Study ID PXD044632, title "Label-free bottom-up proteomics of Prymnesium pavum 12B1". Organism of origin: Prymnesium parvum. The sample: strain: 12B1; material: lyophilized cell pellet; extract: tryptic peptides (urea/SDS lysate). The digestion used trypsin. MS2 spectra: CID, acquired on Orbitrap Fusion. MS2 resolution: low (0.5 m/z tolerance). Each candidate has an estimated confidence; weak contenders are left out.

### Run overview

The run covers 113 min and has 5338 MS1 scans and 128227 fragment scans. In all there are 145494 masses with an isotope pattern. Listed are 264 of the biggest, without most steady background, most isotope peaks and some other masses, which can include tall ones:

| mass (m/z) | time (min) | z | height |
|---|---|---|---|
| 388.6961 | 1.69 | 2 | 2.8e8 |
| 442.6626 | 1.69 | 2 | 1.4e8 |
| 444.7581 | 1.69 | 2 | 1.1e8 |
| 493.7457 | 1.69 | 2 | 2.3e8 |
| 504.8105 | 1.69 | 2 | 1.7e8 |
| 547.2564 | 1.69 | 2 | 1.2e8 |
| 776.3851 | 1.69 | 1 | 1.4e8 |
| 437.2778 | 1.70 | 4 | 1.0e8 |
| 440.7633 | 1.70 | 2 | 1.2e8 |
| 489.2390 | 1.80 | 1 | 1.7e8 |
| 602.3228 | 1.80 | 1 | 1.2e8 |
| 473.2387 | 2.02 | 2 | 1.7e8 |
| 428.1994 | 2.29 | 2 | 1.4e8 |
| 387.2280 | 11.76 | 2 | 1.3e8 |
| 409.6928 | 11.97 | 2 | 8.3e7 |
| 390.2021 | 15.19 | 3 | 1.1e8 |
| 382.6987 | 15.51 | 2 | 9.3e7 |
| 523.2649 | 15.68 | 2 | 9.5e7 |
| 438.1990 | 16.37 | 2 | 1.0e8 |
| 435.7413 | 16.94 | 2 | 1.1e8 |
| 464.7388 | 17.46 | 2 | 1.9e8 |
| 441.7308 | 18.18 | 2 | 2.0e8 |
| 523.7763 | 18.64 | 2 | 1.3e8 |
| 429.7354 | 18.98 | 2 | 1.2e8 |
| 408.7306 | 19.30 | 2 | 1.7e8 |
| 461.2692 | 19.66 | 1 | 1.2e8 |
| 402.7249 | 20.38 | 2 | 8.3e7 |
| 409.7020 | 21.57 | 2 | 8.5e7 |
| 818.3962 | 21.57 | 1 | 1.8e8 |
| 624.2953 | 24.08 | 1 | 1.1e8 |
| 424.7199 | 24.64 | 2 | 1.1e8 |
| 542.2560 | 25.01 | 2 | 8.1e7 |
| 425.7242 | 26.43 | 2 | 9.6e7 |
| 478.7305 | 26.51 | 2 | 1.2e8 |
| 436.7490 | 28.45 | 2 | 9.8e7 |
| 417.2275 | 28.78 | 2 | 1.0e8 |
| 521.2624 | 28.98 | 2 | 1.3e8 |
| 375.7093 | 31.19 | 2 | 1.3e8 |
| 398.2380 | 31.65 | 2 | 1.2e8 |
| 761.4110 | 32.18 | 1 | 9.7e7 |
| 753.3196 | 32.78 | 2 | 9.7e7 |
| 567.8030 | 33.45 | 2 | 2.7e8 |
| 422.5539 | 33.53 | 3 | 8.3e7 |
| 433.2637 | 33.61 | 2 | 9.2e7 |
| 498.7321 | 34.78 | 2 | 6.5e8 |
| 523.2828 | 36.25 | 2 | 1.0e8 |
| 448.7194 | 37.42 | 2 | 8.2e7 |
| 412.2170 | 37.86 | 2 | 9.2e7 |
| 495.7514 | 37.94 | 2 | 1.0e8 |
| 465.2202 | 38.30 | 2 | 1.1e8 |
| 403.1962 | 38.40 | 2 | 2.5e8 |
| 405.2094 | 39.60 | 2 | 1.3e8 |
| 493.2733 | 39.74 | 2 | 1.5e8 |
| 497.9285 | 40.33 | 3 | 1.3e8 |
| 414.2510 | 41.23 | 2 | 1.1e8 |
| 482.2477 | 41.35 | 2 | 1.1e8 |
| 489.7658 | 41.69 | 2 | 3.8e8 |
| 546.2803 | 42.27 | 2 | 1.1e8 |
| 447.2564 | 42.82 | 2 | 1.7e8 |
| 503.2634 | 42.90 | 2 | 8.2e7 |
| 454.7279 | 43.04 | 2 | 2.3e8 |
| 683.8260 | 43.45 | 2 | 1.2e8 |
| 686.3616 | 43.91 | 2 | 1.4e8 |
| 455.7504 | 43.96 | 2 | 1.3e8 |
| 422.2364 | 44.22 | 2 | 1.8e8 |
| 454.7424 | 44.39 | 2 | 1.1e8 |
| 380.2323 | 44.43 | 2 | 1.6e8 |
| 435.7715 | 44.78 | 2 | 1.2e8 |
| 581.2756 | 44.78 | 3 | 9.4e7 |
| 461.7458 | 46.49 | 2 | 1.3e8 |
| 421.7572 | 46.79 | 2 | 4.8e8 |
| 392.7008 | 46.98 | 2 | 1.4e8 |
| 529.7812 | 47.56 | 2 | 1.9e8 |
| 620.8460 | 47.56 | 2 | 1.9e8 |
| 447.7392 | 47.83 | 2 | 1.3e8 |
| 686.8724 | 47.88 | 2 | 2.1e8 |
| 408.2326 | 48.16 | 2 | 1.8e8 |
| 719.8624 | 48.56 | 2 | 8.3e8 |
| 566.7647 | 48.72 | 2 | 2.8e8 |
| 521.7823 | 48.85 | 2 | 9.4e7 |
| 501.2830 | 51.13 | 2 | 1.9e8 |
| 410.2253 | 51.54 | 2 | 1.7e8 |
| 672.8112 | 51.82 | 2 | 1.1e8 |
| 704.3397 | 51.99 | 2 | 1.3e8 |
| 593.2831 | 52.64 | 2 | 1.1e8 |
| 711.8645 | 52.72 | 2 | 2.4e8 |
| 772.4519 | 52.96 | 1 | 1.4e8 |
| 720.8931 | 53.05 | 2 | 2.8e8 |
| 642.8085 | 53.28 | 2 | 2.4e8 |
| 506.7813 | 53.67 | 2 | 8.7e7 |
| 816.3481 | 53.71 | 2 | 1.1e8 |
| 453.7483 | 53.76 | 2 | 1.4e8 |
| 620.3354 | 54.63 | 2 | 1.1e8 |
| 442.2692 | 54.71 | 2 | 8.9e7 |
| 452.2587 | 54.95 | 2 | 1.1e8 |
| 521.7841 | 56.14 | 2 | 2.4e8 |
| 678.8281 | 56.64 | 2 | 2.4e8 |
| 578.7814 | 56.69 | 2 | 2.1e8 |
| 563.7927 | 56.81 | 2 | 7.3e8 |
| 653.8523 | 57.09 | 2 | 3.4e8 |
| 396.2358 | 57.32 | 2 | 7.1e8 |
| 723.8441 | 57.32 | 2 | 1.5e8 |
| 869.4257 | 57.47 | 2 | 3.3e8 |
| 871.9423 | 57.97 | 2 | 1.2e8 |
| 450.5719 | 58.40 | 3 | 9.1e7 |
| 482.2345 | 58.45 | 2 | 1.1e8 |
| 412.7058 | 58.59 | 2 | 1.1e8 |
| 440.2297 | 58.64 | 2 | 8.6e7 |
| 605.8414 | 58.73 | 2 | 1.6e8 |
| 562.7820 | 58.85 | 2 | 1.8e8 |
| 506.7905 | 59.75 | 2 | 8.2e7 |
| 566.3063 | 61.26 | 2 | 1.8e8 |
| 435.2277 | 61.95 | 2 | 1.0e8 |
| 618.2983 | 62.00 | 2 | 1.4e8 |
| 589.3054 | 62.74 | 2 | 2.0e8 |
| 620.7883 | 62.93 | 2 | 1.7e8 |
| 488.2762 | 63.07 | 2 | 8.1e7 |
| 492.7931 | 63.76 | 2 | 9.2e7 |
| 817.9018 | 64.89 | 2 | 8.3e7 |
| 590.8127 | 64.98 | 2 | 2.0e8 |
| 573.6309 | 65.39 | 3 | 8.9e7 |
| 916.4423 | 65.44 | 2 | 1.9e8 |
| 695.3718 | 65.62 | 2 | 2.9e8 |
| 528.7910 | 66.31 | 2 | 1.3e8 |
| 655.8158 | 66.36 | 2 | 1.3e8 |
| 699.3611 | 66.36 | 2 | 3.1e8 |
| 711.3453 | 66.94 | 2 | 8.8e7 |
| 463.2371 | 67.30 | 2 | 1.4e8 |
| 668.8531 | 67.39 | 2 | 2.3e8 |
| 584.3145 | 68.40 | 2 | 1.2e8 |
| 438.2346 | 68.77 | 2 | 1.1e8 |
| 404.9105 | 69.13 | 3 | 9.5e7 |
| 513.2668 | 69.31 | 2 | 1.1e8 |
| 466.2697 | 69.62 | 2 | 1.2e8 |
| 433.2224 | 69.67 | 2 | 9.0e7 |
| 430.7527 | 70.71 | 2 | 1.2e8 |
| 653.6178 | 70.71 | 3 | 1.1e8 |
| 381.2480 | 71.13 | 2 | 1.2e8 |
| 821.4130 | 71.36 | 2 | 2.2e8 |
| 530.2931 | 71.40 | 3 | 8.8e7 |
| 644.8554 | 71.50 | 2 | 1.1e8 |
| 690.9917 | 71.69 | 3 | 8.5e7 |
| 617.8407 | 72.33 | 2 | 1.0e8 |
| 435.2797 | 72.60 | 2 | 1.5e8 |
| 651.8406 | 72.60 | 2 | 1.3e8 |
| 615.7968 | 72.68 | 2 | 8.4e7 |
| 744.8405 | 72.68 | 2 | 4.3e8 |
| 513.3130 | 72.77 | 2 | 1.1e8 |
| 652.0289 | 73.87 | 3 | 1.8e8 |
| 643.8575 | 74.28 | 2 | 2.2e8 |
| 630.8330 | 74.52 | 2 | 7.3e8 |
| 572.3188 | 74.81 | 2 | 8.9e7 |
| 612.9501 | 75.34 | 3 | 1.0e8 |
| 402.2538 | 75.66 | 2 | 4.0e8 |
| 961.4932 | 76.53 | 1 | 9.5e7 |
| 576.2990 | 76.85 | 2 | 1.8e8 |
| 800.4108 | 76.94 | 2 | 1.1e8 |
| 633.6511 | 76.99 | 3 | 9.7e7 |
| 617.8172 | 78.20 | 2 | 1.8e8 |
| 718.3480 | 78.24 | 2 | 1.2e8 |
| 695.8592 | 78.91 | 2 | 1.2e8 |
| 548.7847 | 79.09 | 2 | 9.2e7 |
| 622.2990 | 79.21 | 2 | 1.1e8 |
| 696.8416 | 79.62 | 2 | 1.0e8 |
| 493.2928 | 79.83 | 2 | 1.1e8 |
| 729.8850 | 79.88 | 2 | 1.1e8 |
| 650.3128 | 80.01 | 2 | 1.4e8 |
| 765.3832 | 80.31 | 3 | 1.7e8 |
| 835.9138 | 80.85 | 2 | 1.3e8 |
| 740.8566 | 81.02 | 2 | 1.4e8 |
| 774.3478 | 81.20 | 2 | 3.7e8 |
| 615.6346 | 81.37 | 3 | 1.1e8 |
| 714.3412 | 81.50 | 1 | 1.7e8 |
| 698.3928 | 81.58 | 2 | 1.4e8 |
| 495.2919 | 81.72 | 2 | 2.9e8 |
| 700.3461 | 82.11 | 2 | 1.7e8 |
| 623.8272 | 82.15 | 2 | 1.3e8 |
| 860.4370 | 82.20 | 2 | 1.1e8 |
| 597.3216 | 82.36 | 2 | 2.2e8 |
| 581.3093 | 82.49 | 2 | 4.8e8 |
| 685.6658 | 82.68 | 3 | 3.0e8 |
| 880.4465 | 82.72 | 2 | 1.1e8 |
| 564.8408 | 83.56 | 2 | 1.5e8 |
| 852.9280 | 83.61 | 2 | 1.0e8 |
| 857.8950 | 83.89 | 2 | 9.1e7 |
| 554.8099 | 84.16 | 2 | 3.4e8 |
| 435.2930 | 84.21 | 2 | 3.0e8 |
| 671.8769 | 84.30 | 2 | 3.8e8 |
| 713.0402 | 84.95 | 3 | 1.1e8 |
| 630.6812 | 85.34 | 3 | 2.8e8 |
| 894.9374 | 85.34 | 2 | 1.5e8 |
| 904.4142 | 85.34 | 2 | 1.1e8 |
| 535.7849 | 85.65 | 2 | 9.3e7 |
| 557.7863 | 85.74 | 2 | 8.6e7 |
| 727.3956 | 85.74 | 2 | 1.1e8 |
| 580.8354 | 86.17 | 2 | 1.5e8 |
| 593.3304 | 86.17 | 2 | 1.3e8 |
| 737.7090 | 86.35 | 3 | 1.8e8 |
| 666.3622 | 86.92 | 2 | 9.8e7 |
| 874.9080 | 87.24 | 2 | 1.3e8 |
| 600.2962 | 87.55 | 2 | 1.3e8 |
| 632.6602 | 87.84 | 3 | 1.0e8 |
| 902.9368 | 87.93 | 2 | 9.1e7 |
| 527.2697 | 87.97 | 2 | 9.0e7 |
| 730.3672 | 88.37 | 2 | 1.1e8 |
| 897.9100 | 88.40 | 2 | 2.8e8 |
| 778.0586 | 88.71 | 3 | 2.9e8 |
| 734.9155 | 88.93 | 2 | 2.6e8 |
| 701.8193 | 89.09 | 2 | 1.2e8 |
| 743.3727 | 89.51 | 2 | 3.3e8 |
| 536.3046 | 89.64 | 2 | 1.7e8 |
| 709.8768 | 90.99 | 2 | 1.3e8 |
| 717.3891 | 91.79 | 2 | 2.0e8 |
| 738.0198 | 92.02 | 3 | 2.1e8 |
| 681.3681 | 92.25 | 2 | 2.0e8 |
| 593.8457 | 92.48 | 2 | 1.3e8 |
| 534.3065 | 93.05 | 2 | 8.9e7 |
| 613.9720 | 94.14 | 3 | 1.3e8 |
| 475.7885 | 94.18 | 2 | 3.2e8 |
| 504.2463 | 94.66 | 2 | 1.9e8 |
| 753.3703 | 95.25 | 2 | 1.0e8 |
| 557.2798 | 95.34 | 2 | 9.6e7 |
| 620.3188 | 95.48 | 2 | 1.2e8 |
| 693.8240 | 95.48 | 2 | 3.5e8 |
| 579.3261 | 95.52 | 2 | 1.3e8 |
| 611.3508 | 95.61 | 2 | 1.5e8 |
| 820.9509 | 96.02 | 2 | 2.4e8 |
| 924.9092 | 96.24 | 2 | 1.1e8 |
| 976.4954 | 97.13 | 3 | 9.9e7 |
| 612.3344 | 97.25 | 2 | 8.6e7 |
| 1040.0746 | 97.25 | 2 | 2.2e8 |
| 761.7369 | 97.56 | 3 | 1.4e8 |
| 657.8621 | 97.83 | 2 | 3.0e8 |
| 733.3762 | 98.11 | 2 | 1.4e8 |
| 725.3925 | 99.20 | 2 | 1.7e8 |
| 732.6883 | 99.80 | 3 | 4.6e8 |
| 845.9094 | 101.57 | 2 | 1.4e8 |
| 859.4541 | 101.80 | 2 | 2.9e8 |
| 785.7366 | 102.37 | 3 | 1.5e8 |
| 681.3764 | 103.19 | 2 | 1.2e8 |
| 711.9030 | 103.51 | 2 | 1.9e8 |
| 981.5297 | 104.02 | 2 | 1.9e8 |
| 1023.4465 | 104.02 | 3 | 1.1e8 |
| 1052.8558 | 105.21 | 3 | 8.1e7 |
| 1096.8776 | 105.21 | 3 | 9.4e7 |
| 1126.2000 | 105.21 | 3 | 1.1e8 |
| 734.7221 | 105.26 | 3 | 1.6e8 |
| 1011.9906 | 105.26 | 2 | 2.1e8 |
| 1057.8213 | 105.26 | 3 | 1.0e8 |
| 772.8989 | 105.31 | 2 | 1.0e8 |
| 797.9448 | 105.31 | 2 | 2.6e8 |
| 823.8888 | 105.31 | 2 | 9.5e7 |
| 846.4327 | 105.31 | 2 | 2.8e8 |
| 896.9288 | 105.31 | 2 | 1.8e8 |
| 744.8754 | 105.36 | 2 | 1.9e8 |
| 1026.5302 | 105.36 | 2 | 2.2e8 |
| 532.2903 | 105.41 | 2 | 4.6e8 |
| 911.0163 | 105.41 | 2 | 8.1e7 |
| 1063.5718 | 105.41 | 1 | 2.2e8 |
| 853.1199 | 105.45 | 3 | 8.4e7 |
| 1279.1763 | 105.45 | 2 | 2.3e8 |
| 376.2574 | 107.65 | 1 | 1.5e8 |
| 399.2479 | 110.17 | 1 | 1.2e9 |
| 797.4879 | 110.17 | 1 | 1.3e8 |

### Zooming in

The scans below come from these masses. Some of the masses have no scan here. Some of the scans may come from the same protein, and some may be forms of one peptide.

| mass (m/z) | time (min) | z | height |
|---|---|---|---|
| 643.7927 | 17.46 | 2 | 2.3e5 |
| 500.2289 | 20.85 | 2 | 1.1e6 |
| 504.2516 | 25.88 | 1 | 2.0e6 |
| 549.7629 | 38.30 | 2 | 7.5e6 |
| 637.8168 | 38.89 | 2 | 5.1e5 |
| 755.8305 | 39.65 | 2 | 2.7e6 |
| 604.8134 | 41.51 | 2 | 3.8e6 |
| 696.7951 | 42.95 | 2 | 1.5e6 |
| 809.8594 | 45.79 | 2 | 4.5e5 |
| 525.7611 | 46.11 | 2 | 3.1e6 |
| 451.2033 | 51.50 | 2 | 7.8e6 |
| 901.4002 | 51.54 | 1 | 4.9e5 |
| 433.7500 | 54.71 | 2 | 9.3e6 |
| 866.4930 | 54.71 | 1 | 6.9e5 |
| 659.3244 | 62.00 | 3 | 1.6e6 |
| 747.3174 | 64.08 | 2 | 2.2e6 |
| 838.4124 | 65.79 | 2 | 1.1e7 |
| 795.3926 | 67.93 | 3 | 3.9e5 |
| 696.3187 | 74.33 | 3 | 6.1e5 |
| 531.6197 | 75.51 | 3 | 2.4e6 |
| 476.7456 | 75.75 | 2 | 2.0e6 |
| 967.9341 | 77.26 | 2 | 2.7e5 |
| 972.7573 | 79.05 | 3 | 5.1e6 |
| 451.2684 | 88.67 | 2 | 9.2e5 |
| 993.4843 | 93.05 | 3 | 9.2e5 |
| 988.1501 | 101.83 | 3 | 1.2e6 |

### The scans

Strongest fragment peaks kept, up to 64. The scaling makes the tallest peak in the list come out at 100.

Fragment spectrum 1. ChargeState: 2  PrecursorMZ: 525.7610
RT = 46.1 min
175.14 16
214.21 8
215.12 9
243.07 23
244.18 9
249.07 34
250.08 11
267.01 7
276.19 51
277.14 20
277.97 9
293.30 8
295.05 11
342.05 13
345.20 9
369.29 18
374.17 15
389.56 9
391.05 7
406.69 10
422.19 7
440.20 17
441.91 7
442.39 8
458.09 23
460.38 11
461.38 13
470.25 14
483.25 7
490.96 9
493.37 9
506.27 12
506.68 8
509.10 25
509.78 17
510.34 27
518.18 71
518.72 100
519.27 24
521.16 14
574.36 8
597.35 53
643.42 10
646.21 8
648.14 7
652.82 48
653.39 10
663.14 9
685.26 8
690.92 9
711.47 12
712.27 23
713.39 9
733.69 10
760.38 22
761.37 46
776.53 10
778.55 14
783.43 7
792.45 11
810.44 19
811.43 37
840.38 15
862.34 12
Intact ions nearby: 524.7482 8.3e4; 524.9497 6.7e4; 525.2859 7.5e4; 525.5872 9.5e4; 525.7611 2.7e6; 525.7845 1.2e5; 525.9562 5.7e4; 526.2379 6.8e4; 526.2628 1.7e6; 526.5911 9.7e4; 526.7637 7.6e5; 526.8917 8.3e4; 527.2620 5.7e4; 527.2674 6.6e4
Best hit: not identified

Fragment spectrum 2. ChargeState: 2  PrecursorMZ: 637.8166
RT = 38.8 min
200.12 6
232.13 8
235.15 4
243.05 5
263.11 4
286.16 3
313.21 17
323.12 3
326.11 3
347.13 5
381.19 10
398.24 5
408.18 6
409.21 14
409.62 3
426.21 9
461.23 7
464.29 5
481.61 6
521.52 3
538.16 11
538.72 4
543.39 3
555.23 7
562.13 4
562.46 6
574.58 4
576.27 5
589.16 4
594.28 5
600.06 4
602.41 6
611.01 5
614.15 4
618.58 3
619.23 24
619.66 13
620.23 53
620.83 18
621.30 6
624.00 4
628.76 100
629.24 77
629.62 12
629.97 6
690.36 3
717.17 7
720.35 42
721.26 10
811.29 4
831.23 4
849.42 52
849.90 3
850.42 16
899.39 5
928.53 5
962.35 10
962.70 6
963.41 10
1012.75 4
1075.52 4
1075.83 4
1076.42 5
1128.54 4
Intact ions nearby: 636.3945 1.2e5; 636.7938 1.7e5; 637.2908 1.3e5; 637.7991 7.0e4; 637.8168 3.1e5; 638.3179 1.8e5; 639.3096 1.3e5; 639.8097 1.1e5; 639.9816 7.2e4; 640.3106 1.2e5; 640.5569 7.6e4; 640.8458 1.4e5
Best hit: QALIETGTNDGR
Match confidence: 99%
Source protein: Uncharacterized protein (AB1Y20_004675, A0AB34IWZ7)
Labelled peaks:
628.76  precursor-H2O++
849.42  y8
720.35  y7
619.23  y6
313.21  b3
409.21  b4-NH3
538.16  b5-NH3 or y10++
721.26  y7 M+1
962.35  y9
426.21  b4
232.13  y2
555.23  b5
461.23  y4
562.46  y5
408.18  b4-H2O
200.12  b2
347.13  y3
928.53  b9
398.24  a4
1075.52  y10
1128.54  y11-H2O

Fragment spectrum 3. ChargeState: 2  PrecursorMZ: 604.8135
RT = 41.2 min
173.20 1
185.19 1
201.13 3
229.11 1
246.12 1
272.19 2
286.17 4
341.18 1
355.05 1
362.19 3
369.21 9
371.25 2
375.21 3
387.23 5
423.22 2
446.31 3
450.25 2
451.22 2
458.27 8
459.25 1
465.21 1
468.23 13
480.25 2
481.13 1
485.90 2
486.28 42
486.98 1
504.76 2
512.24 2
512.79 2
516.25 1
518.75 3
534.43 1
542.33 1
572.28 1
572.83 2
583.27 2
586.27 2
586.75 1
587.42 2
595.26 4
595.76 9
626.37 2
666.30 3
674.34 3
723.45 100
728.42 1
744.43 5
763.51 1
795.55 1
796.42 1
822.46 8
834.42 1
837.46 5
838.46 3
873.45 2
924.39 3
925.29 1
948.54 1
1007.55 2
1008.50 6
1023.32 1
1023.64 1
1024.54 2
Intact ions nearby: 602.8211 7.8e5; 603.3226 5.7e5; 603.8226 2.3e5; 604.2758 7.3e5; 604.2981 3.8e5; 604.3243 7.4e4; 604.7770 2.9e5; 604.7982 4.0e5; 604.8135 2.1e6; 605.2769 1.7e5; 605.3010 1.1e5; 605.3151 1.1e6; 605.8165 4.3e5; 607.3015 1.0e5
Best hit: SIGEVPPPEGAR
Match confidence: 90%
Source protein: Gfo/Idh/MocA-like oxidoreductase N-terminal domain-containing protein (AB1Y20_000186, A0AB34K8N8)
Labelled peaks:
723.45  y7
486.28  b5
468.23  b5-H2O
595.76  precursor-H2O++
369.21  b4-H2O
458.27  a5
822.46  y8
1008.50  y10
387.23  b4
286.17  y3-NH3
362.19  y7++
201.13  b2
504.76  y10++
512.24  y5-NH3

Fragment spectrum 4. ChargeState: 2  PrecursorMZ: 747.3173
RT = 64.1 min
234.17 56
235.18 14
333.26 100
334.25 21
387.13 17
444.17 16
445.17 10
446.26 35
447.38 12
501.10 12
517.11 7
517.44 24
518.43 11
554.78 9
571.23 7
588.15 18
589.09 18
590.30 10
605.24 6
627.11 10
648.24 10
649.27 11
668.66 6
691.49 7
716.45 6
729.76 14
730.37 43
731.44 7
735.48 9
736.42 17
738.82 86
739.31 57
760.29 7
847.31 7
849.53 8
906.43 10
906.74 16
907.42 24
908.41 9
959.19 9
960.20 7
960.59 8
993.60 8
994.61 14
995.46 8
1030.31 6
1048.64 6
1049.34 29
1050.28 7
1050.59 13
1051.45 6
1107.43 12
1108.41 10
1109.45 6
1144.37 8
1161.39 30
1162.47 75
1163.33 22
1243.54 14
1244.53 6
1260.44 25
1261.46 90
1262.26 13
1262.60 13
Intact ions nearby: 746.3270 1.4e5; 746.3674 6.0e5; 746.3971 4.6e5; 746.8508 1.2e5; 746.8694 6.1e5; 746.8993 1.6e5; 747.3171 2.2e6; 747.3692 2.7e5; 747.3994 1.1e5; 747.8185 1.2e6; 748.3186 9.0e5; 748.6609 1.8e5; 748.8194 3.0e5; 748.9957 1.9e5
Best hit: C(+39.99)GDAGGSGNSMAIVSK
Match confidence: 70%
Source protein: Gfo/Idh/MocA-like oxidoreductase N-terminal domain-containing protein (AB1Y20_000186, A0AB34K8N8), if the peptide is right
Labelled peaks:
333.26  y3
234.17  y2
446.26  y4
1161.39  b13
1260.44  b14
517.44  y5
588.15  b7
387.13  b4
906.74  y9
444.17  b5
1243.54  b14-NH3
1050.59  y11
447.38  y4 M+1
501.10  b6
1107.43  y12
518.43  y5 M+1
627.11  b8-H2O
648.24  y6
1108.41  y12 M+1
735.48  y7
959.19  b11-H2O
849.53  y8
1144.37  b13-NH3
993.60  y10
571.23  b7-NH3
1030.31  b12-H2O
1051.45  y11 M+1
1244.53  b14-NH3 M+1

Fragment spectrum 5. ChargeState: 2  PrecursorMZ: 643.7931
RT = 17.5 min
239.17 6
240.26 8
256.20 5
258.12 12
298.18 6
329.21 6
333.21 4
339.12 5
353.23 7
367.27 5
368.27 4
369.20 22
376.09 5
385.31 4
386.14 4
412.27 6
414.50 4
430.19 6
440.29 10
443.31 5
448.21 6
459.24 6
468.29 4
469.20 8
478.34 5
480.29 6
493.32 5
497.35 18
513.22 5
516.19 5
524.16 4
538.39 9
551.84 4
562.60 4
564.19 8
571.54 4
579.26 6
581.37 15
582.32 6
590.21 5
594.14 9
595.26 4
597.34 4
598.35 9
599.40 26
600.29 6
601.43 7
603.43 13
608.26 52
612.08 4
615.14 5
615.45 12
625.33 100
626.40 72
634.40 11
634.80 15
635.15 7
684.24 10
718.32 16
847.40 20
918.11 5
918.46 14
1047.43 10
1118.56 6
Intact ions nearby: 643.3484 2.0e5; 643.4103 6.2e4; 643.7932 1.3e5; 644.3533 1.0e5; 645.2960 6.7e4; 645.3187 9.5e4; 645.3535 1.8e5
Best hit: APAEAEDGAAGAEK
Match confidence: 99%
Source protein: Uncharacterized protein (AB1Y20_000845, A0AB34K9B5)
Labelled peaks:
608.26  y13++
599.40  y13-H2O++
369.20  b4
847.40  y9
718.32  y8
634.80  precursor-H2O++
918.46  y10
603.43  y7
258.12  y2-H2O
440.29  b5
1047.43  y11
684.24  b7
240.26  b3
412.27  a5
329.21  y3-H2O
1118.56  y12

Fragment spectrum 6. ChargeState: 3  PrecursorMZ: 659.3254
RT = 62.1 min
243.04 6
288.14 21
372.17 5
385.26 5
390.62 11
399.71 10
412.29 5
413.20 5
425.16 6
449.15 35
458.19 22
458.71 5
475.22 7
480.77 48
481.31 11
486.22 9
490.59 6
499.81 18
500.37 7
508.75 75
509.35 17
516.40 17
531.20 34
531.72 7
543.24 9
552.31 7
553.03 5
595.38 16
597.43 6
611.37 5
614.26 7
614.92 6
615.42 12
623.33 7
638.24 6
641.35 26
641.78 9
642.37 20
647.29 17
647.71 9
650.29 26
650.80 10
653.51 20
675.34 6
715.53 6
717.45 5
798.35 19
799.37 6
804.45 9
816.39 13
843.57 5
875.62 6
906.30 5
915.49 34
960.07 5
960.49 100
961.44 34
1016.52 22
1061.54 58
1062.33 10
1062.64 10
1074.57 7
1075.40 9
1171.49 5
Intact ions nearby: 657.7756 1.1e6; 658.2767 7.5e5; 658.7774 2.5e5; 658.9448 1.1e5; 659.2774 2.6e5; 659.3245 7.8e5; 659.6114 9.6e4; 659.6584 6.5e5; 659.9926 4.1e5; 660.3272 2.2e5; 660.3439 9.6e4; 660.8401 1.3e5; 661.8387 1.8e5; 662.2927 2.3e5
Best hit: DGKEIATTVTPDEELTEK
Match confidence: 90%
Source protein: Gfo/Idh/MocA-like oxidoreductase N-terminal domain-containing protein (AB1Y20_000186, A0AB34K8N8)
Labelled peaks:
960.49  y8
508.75  b10++
1061.54  y9
480.77  y8++
449.15  b9-H2O++
961.44  y8 M+1
915.49  b9 or b17++
531.20  y9++
1016.52  b10
458.19  b9++
653.51  precursor-H2O+++
798.35  b8-H2O
499.81  b10-H2O++
816.39  b8
543.24  b5
614.26  b6
614.92  b12++
717.45  y13++
412.29  b4-H2O

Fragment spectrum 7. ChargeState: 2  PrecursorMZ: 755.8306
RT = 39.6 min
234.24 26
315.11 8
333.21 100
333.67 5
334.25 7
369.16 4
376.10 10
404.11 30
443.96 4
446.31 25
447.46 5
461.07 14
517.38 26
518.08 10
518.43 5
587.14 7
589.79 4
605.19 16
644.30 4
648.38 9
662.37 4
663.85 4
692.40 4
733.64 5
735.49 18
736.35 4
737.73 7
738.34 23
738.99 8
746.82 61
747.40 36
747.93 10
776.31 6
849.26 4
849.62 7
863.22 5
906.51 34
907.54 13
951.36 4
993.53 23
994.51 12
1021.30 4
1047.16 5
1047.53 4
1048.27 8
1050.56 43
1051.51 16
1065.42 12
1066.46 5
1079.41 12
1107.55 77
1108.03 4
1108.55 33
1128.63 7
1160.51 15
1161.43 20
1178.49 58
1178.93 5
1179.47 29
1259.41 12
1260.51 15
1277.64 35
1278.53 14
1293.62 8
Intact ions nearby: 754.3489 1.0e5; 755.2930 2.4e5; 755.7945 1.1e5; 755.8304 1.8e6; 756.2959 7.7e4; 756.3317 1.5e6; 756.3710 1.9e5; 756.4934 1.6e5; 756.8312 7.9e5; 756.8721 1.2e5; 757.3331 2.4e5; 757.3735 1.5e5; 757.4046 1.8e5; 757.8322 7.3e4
Best hit: C(+57.02)GDAGGSGNSMAIVSK
Match confidence: 99%
Source protein: Gfo/Idh/MocA-like oxidoreductase N-terminal domain-containing protein (AB1Y20_000186, A0AB34K8N8)
Labelled peaks:
333.21  y3
1107.55  y12
746.82  precursor-H2O++
1178.49  b13 or y13
1050.56  y11
1277.64  b14
906.51  y9
404.11  b4
234.24  y2
517.38  y5
446.31  y4
993.53  y10
1161.43  b13-NH3
735.49  y7
1051.51  y11 M+1
605.19  b7
1160.51  b13-H2O
1260.51  b14-NH3
1278.53  b14 M+1
461.07  b5
907.54  y9 M+1
994.51  y10 M+1
1065.42  b12
518.08  b6
376.10  a4
648.38  y6
315.11  b3-H2O
1293.62  y14
587.14  b7-H2O
849.62  y8
776.31  b9
447.46  y4 M+1
1066.46  b12 M+1
863.22  b10
1047.53  b12-H2O
644.30  b8-H2O
662.37  b8
736.35  y7 M+1
589.79  y13++

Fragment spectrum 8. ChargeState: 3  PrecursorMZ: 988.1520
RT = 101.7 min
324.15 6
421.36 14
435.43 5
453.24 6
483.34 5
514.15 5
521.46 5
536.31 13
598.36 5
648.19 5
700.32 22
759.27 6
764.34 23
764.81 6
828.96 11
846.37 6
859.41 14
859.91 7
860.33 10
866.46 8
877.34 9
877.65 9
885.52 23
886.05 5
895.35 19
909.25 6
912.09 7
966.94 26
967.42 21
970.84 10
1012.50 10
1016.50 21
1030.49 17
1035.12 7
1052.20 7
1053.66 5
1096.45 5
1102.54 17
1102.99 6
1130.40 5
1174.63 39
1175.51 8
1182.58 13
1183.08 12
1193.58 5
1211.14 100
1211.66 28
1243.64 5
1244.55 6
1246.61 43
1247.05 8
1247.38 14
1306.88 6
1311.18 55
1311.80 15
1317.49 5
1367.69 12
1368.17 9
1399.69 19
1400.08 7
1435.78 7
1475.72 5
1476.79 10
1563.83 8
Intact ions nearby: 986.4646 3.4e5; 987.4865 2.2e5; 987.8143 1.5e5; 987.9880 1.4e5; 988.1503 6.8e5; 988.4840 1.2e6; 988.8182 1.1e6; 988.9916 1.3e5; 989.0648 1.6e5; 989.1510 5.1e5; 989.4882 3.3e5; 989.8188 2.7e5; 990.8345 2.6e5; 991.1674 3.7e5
Best hit: EVIEAGC(+57.02)TAVYLEKPGAPTVAELEEMR
Match confidence: 99%
Source protein: Gfo/Idh/MocA-like oxidoreductase N-terminal domain-containing protein (AB1Y20_000186, A0AB34K8N8)
Labelled peaks:
1211.14  y22++
1311.18  y24++
1246.61  y23++
1174.63  y10
966.94  y17++
764.34  y14++
885.52  y16++
700.32  y13++
1016.50  y18++
895.35  b17++
1399.69  y13
1030.49  b10
1102.54  y20++
859.41  b16++ or y7-H2O
1182.58  y21++
1367.69  y25++
828.96  y15++
1012.50  b10-H2O
877.65  y7
1563.83  b14
1052.20  y19++
1435.78  b13
324.15  b3-H2O
453.24  b4-H2O
1306.88  b12
759.27  b7
1193.58  b11

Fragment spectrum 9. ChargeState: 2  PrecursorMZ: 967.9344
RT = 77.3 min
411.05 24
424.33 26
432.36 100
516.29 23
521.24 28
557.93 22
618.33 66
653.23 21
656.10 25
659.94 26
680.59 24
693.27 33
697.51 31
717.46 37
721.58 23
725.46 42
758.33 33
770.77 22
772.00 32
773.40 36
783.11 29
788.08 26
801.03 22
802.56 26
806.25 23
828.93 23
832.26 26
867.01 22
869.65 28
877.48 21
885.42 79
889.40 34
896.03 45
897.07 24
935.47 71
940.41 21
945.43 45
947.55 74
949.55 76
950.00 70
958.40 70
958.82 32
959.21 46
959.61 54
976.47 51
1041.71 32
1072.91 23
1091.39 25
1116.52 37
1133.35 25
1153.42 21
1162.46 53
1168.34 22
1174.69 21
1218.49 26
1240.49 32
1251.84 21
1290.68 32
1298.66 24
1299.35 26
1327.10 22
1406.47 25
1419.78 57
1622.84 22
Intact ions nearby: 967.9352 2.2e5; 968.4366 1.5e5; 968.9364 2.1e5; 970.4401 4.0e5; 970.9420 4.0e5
Best hit: LADSEEQADSGDVWSVAR
Match confidence: 99%
Source protein: Dymeclin (AB1Y20_016501, A0AB34IDG6)
Labelled peaks:
432.36  y4
618.33  y5
1419.78  y13
1162.46  y11
976.47  y9
717.46  y6
773.40  b7
889.40  y8
1290.68  y12
958.82  precursor-H2O++
832.26  y7
1218.49  b12
1091.39  y10
516.29  b5

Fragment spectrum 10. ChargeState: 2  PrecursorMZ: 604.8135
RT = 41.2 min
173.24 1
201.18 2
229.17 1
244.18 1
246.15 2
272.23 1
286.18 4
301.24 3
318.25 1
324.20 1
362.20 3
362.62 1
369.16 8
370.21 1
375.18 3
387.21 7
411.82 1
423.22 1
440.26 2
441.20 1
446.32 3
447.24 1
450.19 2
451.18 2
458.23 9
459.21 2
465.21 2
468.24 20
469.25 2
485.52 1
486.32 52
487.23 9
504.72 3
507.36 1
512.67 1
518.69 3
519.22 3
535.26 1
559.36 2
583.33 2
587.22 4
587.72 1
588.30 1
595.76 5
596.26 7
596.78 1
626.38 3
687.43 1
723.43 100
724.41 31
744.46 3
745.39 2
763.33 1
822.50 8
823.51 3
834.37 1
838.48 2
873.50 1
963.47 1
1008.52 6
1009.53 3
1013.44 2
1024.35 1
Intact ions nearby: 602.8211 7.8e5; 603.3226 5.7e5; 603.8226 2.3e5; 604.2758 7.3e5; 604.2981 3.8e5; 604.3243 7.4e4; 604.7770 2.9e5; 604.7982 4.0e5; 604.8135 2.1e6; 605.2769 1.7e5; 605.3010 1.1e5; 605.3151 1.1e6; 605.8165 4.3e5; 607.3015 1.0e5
The same precursor as scan 3 and at about the same time. The peaks in common include scan 3's b2, b4, b5, y7, y7++, y8, y10 and y10++.
Best hit: SIGEVPPPEGAR
Match confidence: 90%
Source protein: Gfo/Idh/MocA-like oxidoreductase N-terminal domain-containing protein (AB1Y20_000186, A0AB34K8N8)
Labelled peaks:
723.43  y7
486.32  b5
724.41  y7 M+1
468.24  b5-H2O
487.23  b5 M+1
458.23  a5
369.16  b4-H2O
822.50  y8
387.21  b4
1008.52  y10
595.76  precursor-H2O++
286.18  y3-NH3
823.51  y8 M+1
626.38  y6
362.20  y7++
504.72  y10++
1009.53  y10 M+1
201.18  b2
370.21  b4-H2O M+1

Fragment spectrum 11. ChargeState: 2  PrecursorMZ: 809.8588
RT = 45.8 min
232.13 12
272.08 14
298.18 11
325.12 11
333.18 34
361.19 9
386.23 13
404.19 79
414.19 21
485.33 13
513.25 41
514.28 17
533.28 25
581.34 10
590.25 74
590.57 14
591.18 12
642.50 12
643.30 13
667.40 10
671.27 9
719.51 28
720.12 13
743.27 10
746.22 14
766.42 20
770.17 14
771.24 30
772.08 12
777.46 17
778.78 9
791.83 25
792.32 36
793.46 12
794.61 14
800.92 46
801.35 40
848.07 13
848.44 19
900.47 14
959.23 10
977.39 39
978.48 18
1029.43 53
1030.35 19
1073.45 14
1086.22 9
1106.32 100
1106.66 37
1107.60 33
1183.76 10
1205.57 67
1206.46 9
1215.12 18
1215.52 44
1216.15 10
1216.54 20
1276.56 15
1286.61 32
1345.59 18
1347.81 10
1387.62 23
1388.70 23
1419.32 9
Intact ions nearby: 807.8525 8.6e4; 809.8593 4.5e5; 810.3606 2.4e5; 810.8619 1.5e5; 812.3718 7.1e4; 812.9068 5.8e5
Best hit: AEAAAVEEEEGEATGR
Match confidence: 99%
Source protein: DNA-directed RNA polymerase subunit (AB1Y20_016488, A0AB34IDN1)
Labelled peaks:
1106.32  y10
404.19  y4
590.25  y6
1205.57  y11
1029.43  b10
800.92  precursor-H2O++
1215.52  b12
513.25  b6
977.39  y9
333.18  y3
1286.61  b13
771.24  b8
533.28  y5
1387.62  b14
1388.70  b14 M+1
414.19  b5
1030.35  b10 M+1
848.44  y8
978.48  y9 M+1
514.28  b6 M+1
1276.56  y12
900.47  b9
272.08  b3
485.33  a6
386.23  a5 or y4-H2O
232.13  y2
772.08  b8 M+1
325.12  b4-H2O
1206.46  y11 M+1

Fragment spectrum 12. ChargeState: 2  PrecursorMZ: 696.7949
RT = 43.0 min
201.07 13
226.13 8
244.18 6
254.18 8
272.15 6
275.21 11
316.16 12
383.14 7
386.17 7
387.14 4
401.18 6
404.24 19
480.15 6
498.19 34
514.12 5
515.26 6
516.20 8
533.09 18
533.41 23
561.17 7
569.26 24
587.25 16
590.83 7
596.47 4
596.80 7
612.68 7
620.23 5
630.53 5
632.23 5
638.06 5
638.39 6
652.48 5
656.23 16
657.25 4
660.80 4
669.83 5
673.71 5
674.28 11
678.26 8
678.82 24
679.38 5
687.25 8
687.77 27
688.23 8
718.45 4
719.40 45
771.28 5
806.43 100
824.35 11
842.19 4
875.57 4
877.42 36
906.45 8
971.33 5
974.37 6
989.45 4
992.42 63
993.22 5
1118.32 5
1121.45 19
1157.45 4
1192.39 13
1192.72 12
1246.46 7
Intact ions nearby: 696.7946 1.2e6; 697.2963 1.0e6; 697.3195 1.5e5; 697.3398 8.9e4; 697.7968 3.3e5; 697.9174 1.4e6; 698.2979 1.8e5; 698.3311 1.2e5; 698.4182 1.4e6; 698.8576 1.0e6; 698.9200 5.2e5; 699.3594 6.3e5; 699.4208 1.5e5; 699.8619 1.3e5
Best hit: Q(+0.98)AAEDASWEEGAK
Match confidence: 99%
Source protein: Coiled-coil domain-containing protein 124 (AB1Y20_001190, A0AB34KAW8)
Labelled peaks:
806.43  y7
992.42  y9
719.40  y6
877.42  y8
498.19  b5-H2O
687.77  precursor-H2O++
569.26  b6-H2O
533.41  y5
1121.45  y10
404.24  y4
656.23  b7-H2O
587.25  b6
1192.39  y11
201.07  b2
674.28  b7
275.21  y3
516.20  b5
254.18  b3-H2O
596.80  y11++
1246.46  b12
386.17  y4-H2O
383.14  b4-H2O
272.15  b3
515.26  y5-H2O
974.37  y9-H2O
401.18  b4
244.18  a3
1118.32  b10
993.22  y9 M+1
971.33  b9-H2O
989.45  b9
1157.45  b11-H2O

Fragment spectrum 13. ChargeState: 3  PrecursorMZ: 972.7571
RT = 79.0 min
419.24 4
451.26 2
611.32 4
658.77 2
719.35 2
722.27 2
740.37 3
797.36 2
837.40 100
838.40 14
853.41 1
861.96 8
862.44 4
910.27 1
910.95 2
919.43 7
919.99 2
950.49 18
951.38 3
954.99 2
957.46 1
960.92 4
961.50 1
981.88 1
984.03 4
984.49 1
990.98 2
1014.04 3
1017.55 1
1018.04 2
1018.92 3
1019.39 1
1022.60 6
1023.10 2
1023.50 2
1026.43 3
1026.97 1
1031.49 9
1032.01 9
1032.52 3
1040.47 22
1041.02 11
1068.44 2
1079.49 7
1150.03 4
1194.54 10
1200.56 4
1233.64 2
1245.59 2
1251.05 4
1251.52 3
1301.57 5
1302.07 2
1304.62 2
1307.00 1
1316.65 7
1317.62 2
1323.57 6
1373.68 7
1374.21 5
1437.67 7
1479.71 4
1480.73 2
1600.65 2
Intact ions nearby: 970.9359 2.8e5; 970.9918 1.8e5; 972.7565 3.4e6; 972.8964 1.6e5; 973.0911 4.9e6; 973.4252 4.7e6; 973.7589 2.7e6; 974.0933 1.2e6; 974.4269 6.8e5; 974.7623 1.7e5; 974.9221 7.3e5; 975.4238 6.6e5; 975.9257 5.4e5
Best hit: VAGSTTTYVHNNAYNEDELPEC(+57.02)FER
Match confidence: 99%
Source protein: Gfo/Idh/MocA-like oxidoreductase N-terminal domain-containing protein (AB1Y20_000186, A0AB34K8N8)
Labelled peaks:
837.40  y6
1040.47  b19++
950.49  y7
838.40  y6 M+1
1194.54  y9
1031.49  b19-H2O++
861.96  b16++
1316.65  b13
1437.67  y11
1373.68  y23++
919.43  b17++
1079.49  y8
1323.57  y10
1301.57  y21++
1479.71  b14
1200.56  y19++
611.32  y4
1251.05  y20++
419.24  y6++
1150.03  y18++
984.03  b18++
1018.92  y16++
951.38  y7 M+1
1600.65  y12
1317.62  b13 M+1
1480.73  b14 M+1
1245.59  b12

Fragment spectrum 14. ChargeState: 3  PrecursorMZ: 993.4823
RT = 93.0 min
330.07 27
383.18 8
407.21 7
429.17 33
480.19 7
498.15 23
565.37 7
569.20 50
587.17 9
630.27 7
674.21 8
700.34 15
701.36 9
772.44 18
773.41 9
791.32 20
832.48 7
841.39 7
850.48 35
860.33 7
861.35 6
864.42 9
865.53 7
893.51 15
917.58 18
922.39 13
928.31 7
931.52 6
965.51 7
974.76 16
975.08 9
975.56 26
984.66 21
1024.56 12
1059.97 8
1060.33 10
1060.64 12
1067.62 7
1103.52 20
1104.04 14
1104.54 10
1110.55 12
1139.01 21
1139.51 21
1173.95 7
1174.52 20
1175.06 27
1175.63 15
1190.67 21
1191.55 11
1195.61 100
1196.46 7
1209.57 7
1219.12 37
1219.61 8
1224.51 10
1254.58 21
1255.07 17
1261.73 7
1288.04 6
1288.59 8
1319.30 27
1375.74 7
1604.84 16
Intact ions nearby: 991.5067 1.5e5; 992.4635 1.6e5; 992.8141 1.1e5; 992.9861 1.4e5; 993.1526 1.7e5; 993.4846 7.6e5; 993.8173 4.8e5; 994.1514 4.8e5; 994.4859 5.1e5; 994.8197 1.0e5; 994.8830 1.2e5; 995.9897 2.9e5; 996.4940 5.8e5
Compared with scan 8, this peptide measures about 15.99 Da heavier. Shifted by that mass, divided by the ion's charge: that scan's y14++ to 772.44, y17++ to 975.08, y18++ to 1024.56, y19++ to 1060.33, y20++ to 1110.55.
Best hit: EVIEAGC(+57.02)TAVYLEKPGAPTVAELEEM(+15.99)R
Match confidence: 90%
Source protein: Gfo/Idh/MocA-like oxidoreductase N-terminal domain-containing protein (AB1Y20_000186, A0AB34K8N8)
Labelled peaks:
1219.12  y22++
850.48  b16-H2O++
1319.30  y24++
1254.58  y23++
1190.67  y10 or y21++
917.58  y25+++
772.44  y14++
893.51  y7 or y16++
1110.55  y20++
1024.56  y18++
1060.33  y19++
975.08  y17++
1288.59  b12-H2O
832.48  a8
1261.73  y11
1375.74  y25++
860.33  b8
931.52  b9

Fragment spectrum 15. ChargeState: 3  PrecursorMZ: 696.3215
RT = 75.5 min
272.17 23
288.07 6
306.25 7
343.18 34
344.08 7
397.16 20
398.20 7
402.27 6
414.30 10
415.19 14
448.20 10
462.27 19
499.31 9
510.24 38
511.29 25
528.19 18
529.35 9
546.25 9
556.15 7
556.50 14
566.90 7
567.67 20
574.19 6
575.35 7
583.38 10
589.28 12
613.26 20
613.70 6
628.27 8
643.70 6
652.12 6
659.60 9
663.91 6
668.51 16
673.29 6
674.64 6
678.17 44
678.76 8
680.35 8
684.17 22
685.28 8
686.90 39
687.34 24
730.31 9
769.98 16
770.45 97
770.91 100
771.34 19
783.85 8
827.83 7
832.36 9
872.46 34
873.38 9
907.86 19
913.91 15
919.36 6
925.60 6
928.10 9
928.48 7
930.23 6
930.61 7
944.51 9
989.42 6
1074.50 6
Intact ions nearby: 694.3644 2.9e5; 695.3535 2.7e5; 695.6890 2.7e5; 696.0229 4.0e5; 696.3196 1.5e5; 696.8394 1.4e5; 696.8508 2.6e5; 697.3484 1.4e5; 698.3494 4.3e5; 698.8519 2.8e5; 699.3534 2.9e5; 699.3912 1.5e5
Best hit: ASAATAAEAEAEAEEGAGGVAPR selected as M+1
Match confidence: 90%
Source protein: DNA-directed RNA polymerase subunit (AB1Y20_016488, A0AB34IDN1)
Labelled peaks:
343.18  y3
872.46  b20++
272.17  y2
684.17  y8
907.86  b21++
528.19  b12-H2O++
556.50  y6
730.31  b16++
499.31  y5
944.51  b11
628.27  b14-H2O++
685.28  y8 M+1
402.27  b5
673.29  b8

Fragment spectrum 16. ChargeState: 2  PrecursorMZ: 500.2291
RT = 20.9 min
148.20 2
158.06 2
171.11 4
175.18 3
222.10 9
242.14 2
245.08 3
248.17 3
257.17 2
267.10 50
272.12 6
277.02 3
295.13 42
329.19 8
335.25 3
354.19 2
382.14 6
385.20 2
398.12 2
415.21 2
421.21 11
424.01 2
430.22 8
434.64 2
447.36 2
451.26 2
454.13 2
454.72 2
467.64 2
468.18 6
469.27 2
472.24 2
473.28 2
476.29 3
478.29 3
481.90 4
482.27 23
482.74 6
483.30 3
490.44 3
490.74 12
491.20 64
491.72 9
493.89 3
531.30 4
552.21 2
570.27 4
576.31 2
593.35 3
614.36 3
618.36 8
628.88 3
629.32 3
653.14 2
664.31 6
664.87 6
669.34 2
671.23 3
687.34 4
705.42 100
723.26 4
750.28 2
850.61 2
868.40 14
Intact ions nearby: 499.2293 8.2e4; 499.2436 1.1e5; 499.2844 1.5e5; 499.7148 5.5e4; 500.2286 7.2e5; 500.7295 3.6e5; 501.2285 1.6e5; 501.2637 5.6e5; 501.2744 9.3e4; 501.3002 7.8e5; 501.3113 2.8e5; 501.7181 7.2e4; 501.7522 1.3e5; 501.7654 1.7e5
Best hit: MYSSTTGPR
Match confidence: 99%
Source protein: Ubiquitin-like modifier-activating enzyme 5 (AB1Y20_004122, A0AB34J9L0)
Labelled peaks:
705.42  y7
491.20  precursor-H2O++
267.10  a2
295.13  b2
868.40  y8
329.19  y3
430.22  y4
618.36  y6
382.14  b3
272.12  y2
531.30  y5
687.34  y7-H2O
570.27  b5
671.23  b6
175.18  y1
277.02  b2-H2O
552.21  b5-H2O
354.19  a3

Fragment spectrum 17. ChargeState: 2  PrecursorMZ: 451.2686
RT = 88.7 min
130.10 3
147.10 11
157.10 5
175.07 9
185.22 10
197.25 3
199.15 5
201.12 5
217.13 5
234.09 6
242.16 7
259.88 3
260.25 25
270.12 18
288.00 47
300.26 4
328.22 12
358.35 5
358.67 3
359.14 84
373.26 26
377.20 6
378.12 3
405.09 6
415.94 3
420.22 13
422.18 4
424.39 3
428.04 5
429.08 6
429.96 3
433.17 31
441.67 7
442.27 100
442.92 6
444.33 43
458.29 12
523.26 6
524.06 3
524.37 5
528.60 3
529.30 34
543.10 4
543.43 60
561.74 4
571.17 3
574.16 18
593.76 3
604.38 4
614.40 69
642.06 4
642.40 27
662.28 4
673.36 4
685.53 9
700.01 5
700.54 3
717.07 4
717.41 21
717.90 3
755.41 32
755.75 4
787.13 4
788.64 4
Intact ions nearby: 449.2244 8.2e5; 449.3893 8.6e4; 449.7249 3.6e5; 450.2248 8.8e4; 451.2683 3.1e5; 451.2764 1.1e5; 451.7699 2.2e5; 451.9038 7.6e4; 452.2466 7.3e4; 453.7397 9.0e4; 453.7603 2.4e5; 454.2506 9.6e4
Best hit: none found

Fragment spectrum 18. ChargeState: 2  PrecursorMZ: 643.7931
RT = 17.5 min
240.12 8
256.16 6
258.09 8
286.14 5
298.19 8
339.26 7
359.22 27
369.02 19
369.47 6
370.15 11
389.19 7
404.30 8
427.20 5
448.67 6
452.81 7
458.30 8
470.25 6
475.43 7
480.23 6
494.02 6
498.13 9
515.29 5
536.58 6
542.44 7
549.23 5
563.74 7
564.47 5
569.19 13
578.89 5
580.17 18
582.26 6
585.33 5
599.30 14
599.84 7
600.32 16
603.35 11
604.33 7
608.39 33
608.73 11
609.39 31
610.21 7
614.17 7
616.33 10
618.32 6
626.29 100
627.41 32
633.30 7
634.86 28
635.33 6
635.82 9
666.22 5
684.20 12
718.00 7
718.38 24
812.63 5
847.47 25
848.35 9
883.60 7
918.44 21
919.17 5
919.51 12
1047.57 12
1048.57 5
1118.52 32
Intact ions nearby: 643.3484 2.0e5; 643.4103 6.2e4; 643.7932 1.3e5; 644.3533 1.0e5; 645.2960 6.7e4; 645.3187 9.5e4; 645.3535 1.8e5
The same precursor as scan 5 and at about the same time. Recurring here: that scan's b7, y7, y8, y9, y10, y11, y12 and y13++.
Best hit: APAEAEDGAAGAEK
Match confidence: 99%
Source protein: Uncharacterized protein (AB1Y20_000845, A0AB34K9B5)
Labelled peaks:
608.39  y13++
1118.52  y12
634.86  precursor-H2O++
847.47  y9
718.38  y8
918.44  y10
369.02  b4
599.30  y13-H2O++
569.19  b6
684.20  b7
1047.57  y11
603.35  y7
848.35  y9 M+1
258.09  y2-H2O
404.30  y4
240.12  b3
458.30  y5-NH3
475.43  y5
585.33  y7-H2O
666.22  b7-H2O
1048.57  y11 M+1

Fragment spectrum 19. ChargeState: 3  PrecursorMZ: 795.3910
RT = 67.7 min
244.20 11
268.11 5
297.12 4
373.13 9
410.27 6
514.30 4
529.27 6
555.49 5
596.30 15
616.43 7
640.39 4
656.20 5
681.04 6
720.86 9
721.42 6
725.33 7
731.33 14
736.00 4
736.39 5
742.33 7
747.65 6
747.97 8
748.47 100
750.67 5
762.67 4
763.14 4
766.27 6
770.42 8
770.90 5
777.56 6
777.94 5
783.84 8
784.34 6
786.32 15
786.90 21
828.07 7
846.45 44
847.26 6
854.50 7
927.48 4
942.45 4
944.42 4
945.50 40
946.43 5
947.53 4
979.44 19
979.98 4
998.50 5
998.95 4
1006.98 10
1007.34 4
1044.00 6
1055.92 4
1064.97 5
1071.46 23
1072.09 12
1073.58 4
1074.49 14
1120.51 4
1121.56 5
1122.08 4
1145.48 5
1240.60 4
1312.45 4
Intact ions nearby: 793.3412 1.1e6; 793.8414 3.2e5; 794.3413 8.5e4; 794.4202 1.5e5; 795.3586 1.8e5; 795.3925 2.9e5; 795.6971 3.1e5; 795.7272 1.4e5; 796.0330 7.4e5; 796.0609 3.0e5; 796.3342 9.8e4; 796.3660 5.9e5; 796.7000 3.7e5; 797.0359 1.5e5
Best hit: VAALQVMGDGMYPARSYPKSDK
Match confidence: 60%
Source protein: Protein kinase domain-containing protein (AB1Y20_009015, A0AB34K0Y1), if the peptide is right
Labelled peaks:
945.50  b18-H2O++
1072.09  y19++
244.20  y2-H2O
770.42  b8
750.67  y13++
1073.58  b11
942.45  b10

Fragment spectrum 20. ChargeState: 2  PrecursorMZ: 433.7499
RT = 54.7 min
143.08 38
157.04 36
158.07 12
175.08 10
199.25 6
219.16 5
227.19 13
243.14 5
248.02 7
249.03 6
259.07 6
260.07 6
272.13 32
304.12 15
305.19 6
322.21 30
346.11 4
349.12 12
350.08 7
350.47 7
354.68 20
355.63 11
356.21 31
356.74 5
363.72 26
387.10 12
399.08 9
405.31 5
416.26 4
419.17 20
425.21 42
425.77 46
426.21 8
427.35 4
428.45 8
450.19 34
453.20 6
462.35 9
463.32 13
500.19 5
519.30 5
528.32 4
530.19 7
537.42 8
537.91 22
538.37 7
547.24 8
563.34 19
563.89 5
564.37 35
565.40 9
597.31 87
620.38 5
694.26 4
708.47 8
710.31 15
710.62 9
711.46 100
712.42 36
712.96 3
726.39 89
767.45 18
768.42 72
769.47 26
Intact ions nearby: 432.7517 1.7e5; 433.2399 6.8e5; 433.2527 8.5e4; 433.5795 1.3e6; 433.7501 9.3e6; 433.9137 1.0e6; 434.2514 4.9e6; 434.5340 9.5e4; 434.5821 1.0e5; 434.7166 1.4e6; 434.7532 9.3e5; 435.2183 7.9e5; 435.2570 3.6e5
Best hit: VGFTITTK
Match confidence: 90%
Source protein: Gfo/Idh/MocA-like oxidoreductase N-terminal domain-containing protein (AB1Y20_000186, A0AB34K8N8)
Labelled peaks:
157.04  b2
563.34  y5
767.45  y7
304.12  b3
710.31  y6
349.12  y3
387.10  b4-H2O
462.35  y4
248.02  y2
405.31  b4
500.19  b5-H2O

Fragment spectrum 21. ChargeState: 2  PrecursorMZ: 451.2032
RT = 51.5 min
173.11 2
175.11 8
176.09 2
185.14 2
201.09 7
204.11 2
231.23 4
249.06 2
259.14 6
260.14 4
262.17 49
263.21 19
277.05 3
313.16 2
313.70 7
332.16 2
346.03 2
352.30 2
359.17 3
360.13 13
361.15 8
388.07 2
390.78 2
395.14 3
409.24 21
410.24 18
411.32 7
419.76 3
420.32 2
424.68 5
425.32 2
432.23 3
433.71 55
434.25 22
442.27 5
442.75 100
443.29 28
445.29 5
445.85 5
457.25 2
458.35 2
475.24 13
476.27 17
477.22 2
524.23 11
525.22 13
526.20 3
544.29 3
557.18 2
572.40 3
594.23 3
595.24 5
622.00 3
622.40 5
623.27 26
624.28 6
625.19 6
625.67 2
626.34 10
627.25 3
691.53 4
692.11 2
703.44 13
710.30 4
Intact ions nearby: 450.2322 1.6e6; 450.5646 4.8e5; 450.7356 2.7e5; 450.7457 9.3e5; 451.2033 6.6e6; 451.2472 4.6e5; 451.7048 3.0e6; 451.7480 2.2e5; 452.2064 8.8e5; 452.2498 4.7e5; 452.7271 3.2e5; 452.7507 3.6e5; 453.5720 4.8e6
Best hit: EFTDFSR
Match confidence: 98%
Source protein: Gfo/Idh/MocA-like oxidoreductase N-terminal domain-containing protein (AB1Y20_000186, A0AB34K8N8)
Labelled peaks:
262.17  y2
409.24  y3
360.13  b3-H2O
475.24  b4-H2O
524.23  y4
175.11  y1
625.19  y5
259.14  b2-H2O
277.05  b2
313.16  y5++

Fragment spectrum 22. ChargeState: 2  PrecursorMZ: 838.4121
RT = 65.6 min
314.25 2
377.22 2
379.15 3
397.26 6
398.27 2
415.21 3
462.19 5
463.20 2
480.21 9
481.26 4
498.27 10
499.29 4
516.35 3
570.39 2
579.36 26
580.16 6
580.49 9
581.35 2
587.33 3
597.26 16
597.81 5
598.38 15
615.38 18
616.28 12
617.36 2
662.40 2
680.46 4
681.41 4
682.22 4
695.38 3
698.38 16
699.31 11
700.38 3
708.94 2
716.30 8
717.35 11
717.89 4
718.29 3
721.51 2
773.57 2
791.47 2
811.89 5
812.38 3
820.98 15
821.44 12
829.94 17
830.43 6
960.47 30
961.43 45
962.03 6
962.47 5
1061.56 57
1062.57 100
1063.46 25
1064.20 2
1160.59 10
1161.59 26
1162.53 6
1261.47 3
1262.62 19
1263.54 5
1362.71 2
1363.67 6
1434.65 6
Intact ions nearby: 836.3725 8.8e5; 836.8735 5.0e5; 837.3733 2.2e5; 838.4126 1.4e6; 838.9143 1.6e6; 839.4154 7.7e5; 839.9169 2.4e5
Compared with scan 6, this peptide measures about 300.14 Da lighter. Recurring here: that scan's y8, y9 and y13++. Moved by the same mass: scan 6's b6 to 314.25 (b3 here), b8 to 516.35 (b5 here), b10 to 716.30 (b7 here).
Best hit: EIATTVTPDEELTEK
Match confidence: 99%
Source protein: Gfo/Idh/MocA-like oxidoreductase N-terminal domain-containing protein (AB1Y20_000186, A0AB34K8N8)
Labelled peaks:
1061.56  y9
960.47  y8
615.38  b6
597.26  b6-H2O
698.38  b7-H2O
717.35  y13++
1160.59  y10
498.27  b5-H2O
716.30  b7
397.26  b4-H2O
516.35  b5
415.21  b4
587.33  a6
377.22  y3
1362.71  y12
314.25  b3
398.27  b4-H2O M+1

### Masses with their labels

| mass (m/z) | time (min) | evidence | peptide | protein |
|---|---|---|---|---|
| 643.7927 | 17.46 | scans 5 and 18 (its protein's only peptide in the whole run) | APAEAEDGAAGAEK | Uncharacterized protein (A0AB34K9B5) (rests on one peptide) |
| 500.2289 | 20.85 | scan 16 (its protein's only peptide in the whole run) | MYSSTTGPR | Ubiquitin-like modifier-activating enzyme 5 (A0AB34J9L0) (rests on one peptide) |
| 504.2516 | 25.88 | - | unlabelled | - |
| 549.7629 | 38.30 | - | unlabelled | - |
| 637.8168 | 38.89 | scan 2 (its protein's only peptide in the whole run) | QALIETGTNDGR | Uncharacterized protein (A0AB34IWZ7) (rests on one peptide) |
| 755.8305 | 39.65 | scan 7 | C(+57.02)GDAGGSGNSMAIVSK | Gfo/Idh/MocA-like oxidoreductase N-terminal domain-containing protein (A0AB34K8N8) |
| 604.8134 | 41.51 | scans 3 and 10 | SIGEVPPPEGAR | Gfo/Idh/MocA-like oxidoreductase N-terminal domain-containing protein (A0AB34K8N8) |
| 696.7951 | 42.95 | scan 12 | Q(+0.98)AAEDASWEEGAK | Coiled-coil domain-containing protein 124 (A0AB34KAW8) |
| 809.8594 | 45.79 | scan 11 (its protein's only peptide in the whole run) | AEAAAVEEEEGEATGR | DNA-directed RNA polymerase subunit (A0AB34IDN1) (rests on one peptide) |
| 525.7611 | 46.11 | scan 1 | unlabelled | - |
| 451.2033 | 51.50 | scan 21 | EFTDFSR | Gfo/Idh/MocA-like oxidoreductase N-terminal domain-containing protein (A0AB34K8N8) |
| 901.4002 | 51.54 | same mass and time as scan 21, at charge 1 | EFTDFSR | Gfo/Idh/MocA-like oxidoreductase N-terminal domain-containing protein (A0AB34K8N8) |
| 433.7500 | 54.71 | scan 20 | VGFTITTK | Gfo/Idh/MocA-like oxidoreductase N-terminal domain-containing protein (A0AB34K8N8) |
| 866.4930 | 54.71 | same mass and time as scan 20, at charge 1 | VGFTITTK | Gfo/Idh/MocA-like oxidoreductase N-terminal domain-containing protein (A0AB34K8N8) |
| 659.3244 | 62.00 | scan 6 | DGKEIATTVTPDEELTEK | Gfo/Idh/MocA-like oxidoreductase N-terminal domain-containing protein (A0AB34K8N8) |
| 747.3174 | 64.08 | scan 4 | C(+39.99)GDAGGSGNSMAIVSK (uncertain) | Gfo/Idh/MocA-like oxidoreductase N-terminal domain-containing protein (A0AB34K8N8), if the peptide is right |
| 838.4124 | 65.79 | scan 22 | EIATTVTPDEELTEK | Gfo/Idh/MocA-like oxidoreductase N-terminal domain-containing protein (A0AB34K8N8) |
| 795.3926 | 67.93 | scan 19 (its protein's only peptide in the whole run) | VAALQVMGDGMYPARSYPKSDK (uncertain) | Protein kinase domain-containing protein (A0AB34K0Y1), if the peptide is right (rests on one peptide) |
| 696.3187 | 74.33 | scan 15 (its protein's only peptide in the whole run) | ASAATAAEAEAEAEEGAGGVAPR selected as M+1 | DNA-directed RNA polymerase subunit (A0AB34IDN1) (rests on one peptide) |
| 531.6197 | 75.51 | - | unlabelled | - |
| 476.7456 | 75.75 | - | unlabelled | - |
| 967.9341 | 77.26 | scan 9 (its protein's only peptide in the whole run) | LADSEEQADSGDVWSVAR | Dymeclin (A0AB34IDG6) (rests on one peptide) |
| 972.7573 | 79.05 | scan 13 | VAGSTTTYVHNNAYNEDELPEC(+57.02)FER | Gfo/Idh/MocA-like oxidoreductase N-terminal domain-containing protein (A0AB34K8N8) |
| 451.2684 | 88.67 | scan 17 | unlabelled | - |
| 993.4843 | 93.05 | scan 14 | EVIEAGC(+57.02)TAVYLEKPGAPTVAELEEM(+15.99)R | Gfo/Idh/MocA-like oxidoreductase N-terminal domain-containing protein (A0AB34K8N8) |
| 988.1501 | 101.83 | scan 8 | EVIEAGC(+57.02)TAVYLEKPGAPTVAELEEMR | Gfo/Idh/MocA-like oxidoreductase N-terminal domain-containing protein (A0AB34K8N8) |

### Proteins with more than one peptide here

- Scans 3, 6, 7, 8, 10, 13, 14, 20, 21 and 22: 8 peptides of Gfo/Idh/MocA-like oxidoreductase N-terminal domain-containing protein (AB1Y20_000186, A0AB34K8N8). These scans cover residues 111-122, 139-165, 197-221, 271-285 and 297-330 of its 399 residues. Scan 4 may belong here too.
- Scans 11 and 15: 2 peptides of DNA-directed RNA polymerase subunit (AB1Y20_016488, A0AB34IDN1). These scans cover residues 226-248 and 1268-1283 of its 1592 residues.